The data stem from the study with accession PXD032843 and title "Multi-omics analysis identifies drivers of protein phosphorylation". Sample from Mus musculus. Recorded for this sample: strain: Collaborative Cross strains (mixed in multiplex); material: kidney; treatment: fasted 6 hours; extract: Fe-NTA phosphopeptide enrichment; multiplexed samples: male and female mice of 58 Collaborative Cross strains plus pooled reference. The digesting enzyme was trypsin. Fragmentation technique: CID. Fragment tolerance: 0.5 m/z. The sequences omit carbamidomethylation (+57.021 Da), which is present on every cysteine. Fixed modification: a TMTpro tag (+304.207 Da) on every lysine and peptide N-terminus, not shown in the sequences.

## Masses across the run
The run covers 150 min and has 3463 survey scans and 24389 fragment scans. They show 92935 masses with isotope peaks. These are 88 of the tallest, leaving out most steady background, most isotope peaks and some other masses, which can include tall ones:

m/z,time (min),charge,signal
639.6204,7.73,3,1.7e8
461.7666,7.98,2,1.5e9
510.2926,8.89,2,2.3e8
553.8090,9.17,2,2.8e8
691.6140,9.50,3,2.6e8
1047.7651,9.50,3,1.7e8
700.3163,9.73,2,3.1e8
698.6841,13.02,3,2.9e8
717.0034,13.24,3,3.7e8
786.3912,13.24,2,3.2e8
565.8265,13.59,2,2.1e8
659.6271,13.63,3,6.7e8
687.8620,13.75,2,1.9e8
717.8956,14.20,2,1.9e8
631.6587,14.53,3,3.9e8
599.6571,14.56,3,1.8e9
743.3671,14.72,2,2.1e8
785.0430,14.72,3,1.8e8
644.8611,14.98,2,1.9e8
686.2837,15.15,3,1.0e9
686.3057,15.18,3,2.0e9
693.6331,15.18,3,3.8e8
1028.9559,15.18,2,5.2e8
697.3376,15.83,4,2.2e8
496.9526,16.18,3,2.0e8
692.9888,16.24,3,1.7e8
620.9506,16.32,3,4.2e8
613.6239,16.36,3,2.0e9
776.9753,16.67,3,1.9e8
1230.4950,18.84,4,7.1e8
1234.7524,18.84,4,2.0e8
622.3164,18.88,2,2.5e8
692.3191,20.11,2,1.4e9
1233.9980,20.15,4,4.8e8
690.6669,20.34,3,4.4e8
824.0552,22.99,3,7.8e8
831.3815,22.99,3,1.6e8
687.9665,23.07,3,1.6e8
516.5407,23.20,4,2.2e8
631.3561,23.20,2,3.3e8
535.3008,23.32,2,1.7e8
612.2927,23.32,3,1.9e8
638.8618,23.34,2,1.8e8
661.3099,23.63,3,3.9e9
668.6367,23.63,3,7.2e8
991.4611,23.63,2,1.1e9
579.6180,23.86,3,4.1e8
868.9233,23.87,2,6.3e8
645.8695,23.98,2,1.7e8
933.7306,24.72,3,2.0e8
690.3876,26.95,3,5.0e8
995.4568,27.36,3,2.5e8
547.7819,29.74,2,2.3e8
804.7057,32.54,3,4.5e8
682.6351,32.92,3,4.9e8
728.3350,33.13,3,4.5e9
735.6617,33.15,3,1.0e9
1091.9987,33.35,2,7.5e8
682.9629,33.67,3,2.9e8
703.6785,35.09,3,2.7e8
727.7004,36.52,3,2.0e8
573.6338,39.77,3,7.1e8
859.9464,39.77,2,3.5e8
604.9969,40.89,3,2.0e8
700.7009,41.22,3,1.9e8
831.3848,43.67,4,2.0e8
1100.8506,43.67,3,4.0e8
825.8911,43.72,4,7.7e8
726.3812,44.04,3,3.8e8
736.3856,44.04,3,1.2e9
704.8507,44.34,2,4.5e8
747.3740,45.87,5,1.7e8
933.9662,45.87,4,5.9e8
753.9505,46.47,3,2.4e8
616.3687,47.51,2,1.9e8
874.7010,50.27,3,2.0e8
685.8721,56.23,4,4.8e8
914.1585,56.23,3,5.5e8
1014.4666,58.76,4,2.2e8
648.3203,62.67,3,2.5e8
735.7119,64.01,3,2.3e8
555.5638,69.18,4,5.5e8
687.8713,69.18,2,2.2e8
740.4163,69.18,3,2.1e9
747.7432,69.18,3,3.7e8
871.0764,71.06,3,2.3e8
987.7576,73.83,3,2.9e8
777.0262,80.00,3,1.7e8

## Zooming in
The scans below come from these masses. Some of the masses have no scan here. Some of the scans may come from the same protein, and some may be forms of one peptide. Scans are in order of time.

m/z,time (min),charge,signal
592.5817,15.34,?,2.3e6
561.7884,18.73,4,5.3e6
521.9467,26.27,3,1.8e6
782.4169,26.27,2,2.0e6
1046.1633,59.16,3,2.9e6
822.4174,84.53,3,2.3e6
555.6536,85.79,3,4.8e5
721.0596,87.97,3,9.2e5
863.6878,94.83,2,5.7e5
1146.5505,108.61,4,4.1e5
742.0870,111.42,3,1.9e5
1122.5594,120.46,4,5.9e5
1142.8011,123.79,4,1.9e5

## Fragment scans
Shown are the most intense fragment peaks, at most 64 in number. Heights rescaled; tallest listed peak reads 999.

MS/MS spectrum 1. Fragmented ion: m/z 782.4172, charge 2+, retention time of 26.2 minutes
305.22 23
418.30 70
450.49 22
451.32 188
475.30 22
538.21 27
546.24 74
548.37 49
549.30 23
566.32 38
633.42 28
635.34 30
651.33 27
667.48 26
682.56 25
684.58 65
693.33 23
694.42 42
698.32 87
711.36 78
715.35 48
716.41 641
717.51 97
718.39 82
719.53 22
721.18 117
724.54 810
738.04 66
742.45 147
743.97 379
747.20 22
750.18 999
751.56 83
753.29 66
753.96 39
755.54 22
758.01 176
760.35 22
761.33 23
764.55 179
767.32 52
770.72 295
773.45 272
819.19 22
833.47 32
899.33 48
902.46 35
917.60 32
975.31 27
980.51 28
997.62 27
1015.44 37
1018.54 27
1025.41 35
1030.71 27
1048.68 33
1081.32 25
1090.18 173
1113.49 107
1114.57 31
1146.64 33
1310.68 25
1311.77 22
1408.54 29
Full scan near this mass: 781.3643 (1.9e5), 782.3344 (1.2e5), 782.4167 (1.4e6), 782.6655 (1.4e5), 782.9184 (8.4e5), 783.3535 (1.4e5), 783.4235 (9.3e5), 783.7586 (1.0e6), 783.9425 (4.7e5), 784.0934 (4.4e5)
Peak annotations:
ion	m/z
b1	418.30
y1	451.32
b2	475.30
b3	546.24
y2-H2O	548.37
y2	566.32
b4	633.42
y3-H2O	635.34
b5-H3PO4	716.41
b5-H3PO4 iso1	717.51
y4	750.18
p-H2O++	773.45
y5-H3PO4	833.47
b7-H2O	980.51
b8-H3PO4	1015.44
y6	1018.54
y8-H3PO4	1048.68
b8	1113.49
b8 iso1	1114.57
y8	1146.64
Peptide call: LGAST(ph)PSDK 85% / LGASTPS(ph)DK 10%
The doubt is over which residue is modified.

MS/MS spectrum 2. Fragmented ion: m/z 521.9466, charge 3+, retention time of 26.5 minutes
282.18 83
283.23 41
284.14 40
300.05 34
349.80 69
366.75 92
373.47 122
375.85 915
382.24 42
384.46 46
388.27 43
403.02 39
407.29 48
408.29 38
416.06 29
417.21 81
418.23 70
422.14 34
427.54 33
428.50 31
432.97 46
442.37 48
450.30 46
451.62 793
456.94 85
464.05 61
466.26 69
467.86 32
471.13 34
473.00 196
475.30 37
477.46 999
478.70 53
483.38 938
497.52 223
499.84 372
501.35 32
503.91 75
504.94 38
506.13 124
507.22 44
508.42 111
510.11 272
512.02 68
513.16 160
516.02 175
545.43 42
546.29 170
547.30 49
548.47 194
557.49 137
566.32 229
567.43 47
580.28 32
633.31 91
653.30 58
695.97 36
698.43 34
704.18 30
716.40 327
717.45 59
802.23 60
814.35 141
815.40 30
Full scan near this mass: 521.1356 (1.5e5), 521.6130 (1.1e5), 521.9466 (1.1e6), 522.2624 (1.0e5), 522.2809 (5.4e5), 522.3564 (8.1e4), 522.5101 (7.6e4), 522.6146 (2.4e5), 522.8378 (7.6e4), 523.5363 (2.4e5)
The same neutral mass as scan 1, in a different charge state and at about the same time. Shared peaks include that scan's b2, b3, b4 and y2.
Peak annotations:
ion	m/z
y4-H2O++	366.75
y4++	375.85
y5-H3PO4++	417.21
y5++	466.26
b2	475.30
b7++	499.84
b8-H3PO4++	508.42
y6++	510.11
p-H2O+++	516.02
b3	546.29
b3 iso1	547.30
b8++	557.49
y2	566.32
y2 iso1	567.43
b4	633.31
y3	653.30
b5-H3PO4	716.40
b5-H3PO4 iso1	717.45
b5	814.35
b5 iso1	815.40
Peptide call: LGAST(ph)PSDK 95%

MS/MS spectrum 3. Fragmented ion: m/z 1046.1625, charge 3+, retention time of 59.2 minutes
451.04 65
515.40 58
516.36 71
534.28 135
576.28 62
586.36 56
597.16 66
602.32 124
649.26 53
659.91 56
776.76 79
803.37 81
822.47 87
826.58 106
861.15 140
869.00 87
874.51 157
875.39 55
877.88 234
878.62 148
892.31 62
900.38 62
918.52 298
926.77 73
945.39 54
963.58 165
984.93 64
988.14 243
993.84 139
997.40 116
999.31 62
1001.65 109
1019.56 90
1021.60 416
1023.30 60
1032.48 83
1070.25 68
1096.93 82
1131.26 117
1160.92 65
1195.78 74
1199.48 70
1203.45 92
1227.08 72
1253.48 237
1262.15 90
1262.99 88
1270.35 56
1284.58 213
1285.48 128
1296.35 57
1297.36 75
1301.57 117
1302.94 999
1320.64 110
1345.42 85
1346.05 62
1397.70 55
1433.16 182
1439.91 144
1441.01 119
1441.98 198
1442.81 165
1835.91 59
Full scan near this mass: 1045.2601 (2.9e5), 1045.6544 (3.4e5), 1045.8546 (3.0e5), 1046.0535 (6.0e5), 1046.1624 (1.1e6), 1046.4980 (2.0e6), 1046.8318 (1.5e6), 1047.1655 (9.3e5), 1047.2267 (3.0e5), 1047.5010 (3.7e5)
Peak annotations:
ion	m/z
b2	515.40
y4-H2O	516.36
y4	534.28
b3	586.36
y10-H3PO4++	602.32
y5	649.26
y11-H3PO4++	659.91
b13++	803.37
b14++	861.15
y15-H3PO4++	877.88
b6	900.38
y15++	926.77
y7	945.39
y19-H3PO4++	1070.25
b18++	1096.93
b19-H3PO4++	1131.26
b20-H3PO4++	1195.78
y10-H3PO4	1203.45
y22-H3PO4++	1227.08
b21-H3PO4++	1253.48
b10 or y10-NH3	1284.58
y10	1301.57
y23-H2O++ or y23-NH3++	1302.94
b11	1397.70
b24-H3PO4++	1433.16
b15	1835.91
Peptide call: PLAGQEAVVDLHADDSRIS(ph)EDETER 60% / PLAGQEAVVDLHADDS(ph)RISEDETER 30% / PLAGQEAVVDLHADDSRISEDET(ph)ER 5%
The doubt is over which residue is modified.

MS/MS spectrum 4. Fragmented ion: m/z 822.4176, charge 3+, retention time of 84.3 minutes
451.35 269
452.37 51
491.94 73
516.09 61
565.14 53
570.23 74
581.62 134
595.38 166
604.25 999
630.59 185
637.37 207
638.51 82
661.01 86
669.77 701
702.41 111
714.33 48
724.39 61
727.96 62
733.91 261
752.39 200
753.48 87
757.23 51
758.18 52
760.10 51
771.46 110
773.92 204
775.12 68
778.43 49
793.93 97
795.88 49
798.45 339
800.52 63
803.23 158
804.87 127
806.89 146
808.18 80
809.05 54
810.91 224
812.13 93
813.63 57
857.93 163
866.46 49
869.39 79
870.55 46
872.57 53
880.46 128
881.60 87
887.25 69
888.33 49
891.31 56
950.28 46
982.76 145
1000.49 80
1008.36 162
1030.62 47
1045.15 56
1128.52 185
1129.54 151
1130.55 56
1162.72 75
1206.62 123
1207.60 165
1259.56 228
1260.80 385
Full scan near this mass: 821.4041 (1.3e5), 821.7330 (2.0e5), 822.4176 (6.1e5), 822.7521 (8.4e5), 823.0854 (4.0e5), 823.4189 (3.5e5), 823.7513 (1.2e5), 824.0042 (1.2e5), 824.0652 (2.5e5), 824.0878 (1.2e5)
Peak annotations:
ion	m/z
y1	451.35
y1 iso1	452.37
b8-H3PO4++	581.62
y7++	604.25
b8++	630.59
y2	637.37
y2 iso1	638.51
y8++ or b9-H2O++	669.77
b4-H3PO4	702.41
y9-H2O++	724.39
y3	752.39
y3 iso1	753.48
b5-H2O	869.39
b5-H2O iso1	870.55
y4	880.46
y4 iso1	881.60
b5	887.25
b5 iso1	888.33
b6	1000.49
b14++ or y5	1008.36
b7-H3PO4	1030.62
b7	1128.52
b7 iso1	1129.54
y7	1206.62
b8	1259.56
Peptide call: SQS(ph)LSLQMPTQQDWK 50% / S(ph)QSLSLQMPTQQDWK 45%
The doubt is over which residue is modified.

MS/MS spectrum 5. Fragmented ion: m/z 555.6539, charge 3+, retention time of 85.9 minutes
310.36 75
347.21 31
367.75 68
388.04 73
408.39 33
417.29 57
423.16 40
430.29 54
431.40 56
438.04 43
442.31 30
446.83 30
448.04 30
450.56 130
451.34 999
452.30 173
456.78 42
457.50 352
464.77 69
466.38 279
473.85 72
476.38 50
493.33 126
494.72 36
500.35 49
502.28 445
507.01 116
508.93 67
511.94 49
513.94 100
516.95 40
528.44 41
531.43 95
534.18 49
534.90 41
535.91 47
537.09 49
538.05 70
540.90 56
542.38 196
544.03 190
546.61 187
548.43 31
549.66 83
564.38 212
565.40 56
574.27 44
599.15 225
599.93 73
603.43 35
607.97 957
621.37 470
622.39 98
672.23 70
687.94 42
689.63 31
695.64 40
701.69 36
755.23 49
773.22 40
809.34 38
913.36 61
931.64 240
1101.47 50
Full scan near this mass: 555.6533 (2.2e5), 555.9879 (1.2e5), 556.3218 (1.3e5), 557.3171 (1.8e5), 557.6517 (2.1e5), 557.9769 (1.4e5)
Peak annotations:
ion	m/z
b6-H3PO4++	417.29
y6++	446.83
y1	451.34
y1 iso1	452.30
b6-H2O++	457.50
b6++	466.38
b7-H3PO4++	473.85
b8-H3PO4++	502.28
b7-H2O++	513.94
a2	531.43
b8-H2O++	542.38
p-H2O+++	549.66
y2	564.38
y2 iso1	565.40
b3-H3PO4	574.27
b9-H2O++	599.15
y3-H2O	603.43
b9++	607.97
y3	621.37
y3 iso1	622.39
b3	672.23
b6	931.64
b8	1101.47
Peptide call: SS(ph)ITSALGLK 65% / S(ph)SITSALGLK 30%
The doubt is over which residue is modified.

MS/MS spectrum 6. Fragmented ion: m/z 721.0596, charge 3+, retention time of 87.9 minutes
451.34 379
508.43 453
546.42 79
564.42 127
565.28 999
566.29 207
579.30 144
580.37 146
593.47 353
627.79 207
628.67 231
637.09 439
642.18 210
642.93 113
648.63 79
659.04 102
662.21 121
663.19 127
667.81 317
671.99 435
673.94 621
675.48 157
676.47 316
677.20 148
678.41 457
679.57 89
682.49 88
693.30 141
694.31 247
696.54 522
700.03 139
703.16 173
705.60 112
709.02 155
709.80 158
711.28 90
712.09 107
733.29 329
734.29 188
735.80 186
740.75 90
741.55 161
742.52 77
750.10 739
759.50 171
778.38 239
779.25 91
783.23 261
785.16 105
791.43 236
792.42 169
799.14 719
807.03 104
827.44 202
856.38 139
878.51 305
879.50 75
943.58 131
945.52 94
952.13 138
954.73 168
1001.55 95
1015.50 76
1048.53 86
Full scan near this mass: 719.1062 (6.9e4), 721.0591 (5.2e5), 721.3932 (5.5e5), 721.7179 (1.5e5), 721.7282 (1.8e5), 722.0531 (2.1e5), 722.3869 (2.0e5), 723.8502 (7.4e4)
Peak annotations:
ion	m/z
y1	451.34
y2 or y7++	508.43
b3-H3PO4	546.42
y3	565.28
y3 iso1	566.29
b8-H3PO4++	593.47
b9-H3PO4++	637.09
b8++	642.18
y4	678.41
y4 iso1	679.57
b4-H3PO4 or b10-H3PO4++	693.30
b11-H3PO4++	750.10
y11++	759.50
b12-H3PO4++	778.38
y5 or b4	791.43
b11++	799.14
b13-H3PO4++	807.03
b12++	827.44
y6	878.51
y6 iso1	879.50
b7-H3PO4	1048.53
Peptide call: ATS(ph)FQNLHSLLGGK 75% / AT(ph)SFQNLHSLLGGK 25%
The doubt is over which residue is modified.

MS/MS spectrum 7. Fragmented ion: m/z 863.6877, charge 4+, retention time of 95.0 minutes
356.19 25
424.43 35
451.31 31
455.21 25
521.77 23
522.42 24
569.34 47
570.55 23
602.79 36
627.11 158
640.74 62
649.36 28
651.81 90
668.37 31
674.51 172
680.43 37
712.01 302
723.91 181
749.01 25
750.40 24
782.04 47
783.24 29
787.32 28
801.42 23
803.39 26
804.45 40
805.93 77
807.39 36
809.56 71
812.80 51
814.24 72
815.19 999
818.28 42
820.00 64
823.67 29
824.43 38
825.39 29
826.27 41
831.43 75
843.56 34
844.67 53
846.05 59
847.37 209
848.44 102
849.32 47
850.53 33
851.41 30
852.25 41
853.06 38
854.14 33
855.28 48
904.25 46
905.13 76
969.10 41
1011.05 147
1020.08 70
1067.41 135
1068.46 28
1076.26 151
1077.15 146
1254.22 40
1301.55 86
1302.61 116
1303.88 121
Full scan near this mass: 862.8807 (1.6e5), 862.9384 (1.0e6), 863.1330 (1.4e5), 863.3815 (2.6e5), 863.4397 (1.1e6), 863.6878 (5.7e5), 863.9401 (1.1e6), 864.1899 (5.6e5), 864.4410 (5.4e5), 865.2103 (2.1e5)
Peak annotations:
ion	m/z
y5	569.34
b9++	627.11
y6	750.40
b4	787.32
y14++	815.19
y7	847.37
b16++	969.10
b18-H2O++ or b18-NH3++	1067.41
b18++	1076.26
y11	1301.55
Peptide call: SHEEPSAPLPASQSTLTLPEEVPT(ph)PPSLR 70% / SHEEPSAPLPASQSTLTLPEEVPTPPS(ph)LR 20%
The doubt is over which residue is modified.

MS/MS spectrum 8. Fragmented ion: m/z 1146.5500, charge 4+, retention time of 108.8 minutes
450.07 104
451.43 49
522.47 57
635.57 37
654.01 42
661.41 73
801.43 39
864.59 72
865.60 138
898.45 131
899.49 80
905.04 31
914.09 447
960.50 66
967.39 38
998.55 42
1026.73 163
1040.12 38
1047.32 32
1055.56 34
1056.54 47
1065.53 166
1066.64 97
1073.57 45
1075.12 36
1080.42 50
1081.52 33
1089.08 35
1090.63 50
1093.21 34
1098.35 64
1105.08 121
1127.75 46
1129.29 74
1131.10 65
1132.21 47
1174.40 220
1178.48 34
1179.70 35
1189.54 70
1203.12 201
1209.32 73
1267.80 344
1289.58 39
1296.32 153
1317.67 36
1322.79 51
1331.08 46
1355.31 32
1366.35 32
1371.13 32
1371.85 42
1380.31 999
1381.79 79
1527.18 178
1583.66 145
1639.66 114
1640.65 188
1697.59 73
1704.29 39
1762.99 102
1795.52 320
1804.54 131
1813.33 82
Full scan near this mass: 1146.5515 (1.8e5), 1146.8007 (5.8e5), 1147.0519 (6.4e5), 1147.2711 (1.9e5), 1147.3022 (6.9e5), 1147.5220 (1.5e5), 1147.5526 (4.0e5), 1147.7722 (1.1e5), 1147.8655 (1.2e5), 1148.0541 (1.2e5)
Peak annotations:
ion	m/z
y9++	450.07
y12++	654.01
y8	801.43
y17-H3PO4++	864.59
y9	898.45
y9 iso1	899.49
y10-H3PO4	967.39
b15++	1040.12
b16-H3PO4++	1055.56
y10	1065.53
y10 iso1	1066.64
y11-H3PO4	1080.42
y11-H3PO4 iso1	1081.52
y21++	1090.63
y22-H2O++	1131.10
y11	1178.48
y23-H2O++	1179.70
y12-NH3	1289.58
y25-H2O++	1317.67
y29-H3PO4++	1527.18
b27++	1639.66
y30++	1640.65
Peptide call: EASS(ph)PPTHIQLQEEM(ox)EPVEGPAPPVLIQLS(ph)PPNTDAGAR 70% / EAS(ph)SPPTHIQLQEEM(ox)EPVEGPAPPVLIQLS(ph)PPNTDAGAR 15%
The doubt is over which residue is modified.

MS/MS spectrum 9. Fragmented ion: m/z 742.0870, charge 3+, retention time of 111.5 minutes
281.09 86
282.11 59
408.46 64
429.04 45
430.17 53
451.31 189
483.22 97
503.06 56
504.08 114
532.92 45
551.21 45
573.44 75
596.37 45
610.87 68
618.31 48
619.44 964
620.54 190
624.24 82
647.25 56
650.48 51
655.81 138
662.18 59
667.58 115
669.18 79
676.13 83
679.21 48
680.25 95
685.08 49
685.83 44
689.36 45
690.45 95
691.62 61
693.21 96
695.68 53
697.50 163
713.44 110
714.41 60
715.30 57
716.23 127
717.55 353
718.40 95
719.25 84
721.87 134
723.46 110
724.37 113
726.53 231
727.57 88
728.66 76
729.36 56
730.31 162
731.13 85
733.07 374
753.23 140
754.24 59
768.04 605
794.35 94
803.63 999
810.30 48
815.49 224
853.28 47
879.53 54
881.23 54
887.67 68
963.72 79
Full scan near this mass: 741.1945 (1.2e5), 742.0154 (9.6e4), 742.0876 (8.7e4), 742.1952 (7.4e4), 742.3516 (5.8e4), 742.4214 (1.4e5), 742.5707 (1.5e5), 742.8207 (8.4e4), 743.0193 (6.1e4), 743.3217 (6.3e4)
Peak annotations:
ion	m/z
y1	451.31
b7++	532.92
y3	619.44
y3 iso1	620.54
y4	690.45
b11++	768.04
y5 or b12++	803.63
b14++	887.67
Peptide call: S(ph)APLPLTVEELAPAK 65% / SAPLPLT(ph)VEELAPAK 20%
The doubt is over which residue is modified.

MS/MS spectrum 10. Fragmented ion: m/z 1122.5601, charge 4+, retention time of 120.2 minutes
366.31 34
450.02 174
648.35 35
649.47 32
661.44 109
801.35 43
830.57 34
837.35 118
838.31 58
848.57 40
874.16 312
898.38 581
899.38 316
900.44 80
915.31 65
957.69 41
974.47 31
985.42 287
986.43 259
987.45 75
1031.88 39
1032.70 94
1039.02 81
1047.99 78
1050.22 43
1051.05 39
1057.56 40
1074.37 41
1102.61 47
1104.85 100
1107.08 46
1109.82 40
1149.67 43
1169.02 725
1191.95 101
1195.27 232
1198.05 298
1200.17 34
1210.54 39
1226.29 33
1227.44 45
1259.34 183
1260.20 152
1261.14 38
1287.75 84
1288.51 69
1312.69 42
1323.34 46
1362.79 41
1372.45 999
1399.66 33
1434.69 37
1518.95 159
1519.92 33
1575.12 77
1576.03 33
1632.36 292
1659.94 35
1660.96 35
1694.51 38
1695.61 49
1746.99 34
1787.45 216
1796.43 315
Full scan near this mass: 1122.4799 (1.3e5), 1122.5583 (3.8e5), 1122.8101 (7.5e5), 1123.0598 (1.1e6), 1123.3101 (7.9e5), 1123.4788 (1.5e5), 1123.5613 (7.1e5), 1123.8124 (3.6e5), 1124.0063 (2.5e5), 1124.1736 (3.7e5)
Peak annotations:
ion	m/z
y9++	450.02
b4-H3PO4	661.44
y8	801.35
b12++	837.35
y9	898.38
y9 iso1	899.38
y19++	957.69
y10	985.42
b15++	1031.88
b19-H3PO4++	1210.54
b19++	1259.34
b20++	1287.75
b22-H2O++	1362.79
y14-H2O	1434.69
b28++	1695.61
Peptide call: EASS(ph)PPTHIQLQEEMEPVEGPAPPVLIQLSPPNTDAGAR 60% / EAS(ph)SPPTHIQLQEEMEPVEGPAPPVLIQLSPPNTDAGAR 25%
The doubt is over which residue is modified.

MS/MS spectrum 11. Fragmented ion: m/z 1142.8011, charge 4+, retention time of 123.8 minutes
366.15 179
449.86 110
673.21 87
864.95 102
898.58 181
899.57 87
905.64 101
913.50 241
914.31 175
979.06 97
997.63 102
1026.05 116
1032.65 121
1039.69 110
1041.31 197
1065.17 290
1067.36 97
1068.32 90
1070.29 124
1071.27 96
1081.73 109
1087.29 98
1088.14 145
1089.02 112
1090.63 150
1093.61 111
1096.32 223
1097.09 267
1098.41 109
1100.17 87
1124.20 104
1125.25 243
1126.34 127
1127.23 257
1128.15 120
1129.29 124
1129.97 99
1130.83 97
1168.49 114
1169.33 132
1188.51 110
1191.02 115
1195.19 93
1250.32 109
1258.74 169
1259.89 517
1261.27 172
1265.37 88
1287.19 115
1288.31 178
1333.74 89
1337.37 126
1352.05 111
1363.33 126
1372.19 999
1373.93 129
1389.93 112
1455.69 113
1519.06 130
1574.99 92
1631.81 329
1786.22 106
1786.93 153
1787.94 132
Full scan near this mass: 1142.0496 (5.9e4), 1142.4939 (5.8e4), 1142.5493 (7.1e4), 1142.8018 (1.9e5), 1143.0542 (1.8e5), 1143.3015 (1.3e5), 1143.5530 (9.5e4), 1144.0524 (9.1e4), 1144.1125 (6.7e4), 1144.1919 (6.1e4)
Peak annotations:
ion	m/z
y9++	449.86
y16++ or y17-H3PO4++	864.95
y9	898.58
y9 iso1	899.57
y17++	913.50
y19++	997.63
y20++	1026.05
y21-H2O++	1081.73
y21++	1090.63
b8-H3PO4	1093.61
b17-H3PO4++ or b16++	1096.32
y23++	1188.51
b19-H2O++	1250.32
b21-H3PO4++	1287.19
b26++	1574.99
y15	1631.81
Peptide call: EASS(ph)PPTHIQLQEEMEPVEGPAPPVLIQLS(ph)PPNTDAGAR selected as M+1 70% / EAS(ph)SPPTHIQLQEEMEPVEGPAPPVLIQLS(ph)PPNTDAGAR selected as M+1 15%
The doubt is over which residue is modified.

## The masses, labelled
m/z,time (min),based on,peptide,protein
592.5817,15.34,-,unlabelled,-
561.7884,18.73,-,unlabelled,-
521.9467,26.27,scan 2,LGAST(ph)PSDK,Bmp2k
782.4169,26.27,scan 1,LGAST(ph)PSDK (site uncertain),Bmp2k
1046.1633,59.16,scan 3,PLAGQEAVVDLHADDSRIS(ph)EDETER (site uncertain),Acin1
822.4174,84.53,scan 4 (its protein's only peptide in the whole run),SQS(ph)LSLQMPTQQDWK (site uncertain),Ampd3 (rests on one peptide)
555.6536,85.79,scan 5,SS(ph)ITSALGLK (site uncertain),cDNA sequence BC034090 (A0A087WP46)
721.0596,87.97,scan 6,ATS(ph)FQNLHSLLGGK (site uncertain),cDNA sequence BC034090 (A0A087WP46)
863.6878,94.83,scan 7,SHEEPSAPLPASQSTLTLPEEVPT(ph)PPSLR (site uncertain),cDNA sequence BC034090 (A0A087WP46)
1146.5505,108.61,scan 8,EASS(ph)PPTHIQLQEEM(ox)EPVEGPAPPVLIQLS(ph)PPNTDAGAR (site uncertain),Acin1
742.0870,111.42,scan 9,S(ph)APLPLTVEELAPAK (site uncertain),a variant or close relative of Acin1
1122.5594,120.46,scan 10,EASS(ph)PPTHIQLQEEMEPVEGPAPPVLIQLSPPNTDAGAR (site uncertain),Acin1
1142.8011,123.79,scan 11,EASS(ph)PPTHIQLQEEMEPVEGPAPPVLIQLS(ph)PPNTDAGAR selected as M+1 (site uncertain),Acin1

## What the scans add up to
- Scans 3, 8, 9, 10 and 11: 3 peptides of Apoptotic chromatin condensation inducer in the nucleus (Acin1, Q9JIX8) or of its close relatives.
- Scans 5, 6 and 7: 3 peptides of cDNA sequence BC034090 (BC034090, A0A087WP46). These scans cover residues 766-794, 975-984 and 1044-1057 of its 1202 residues.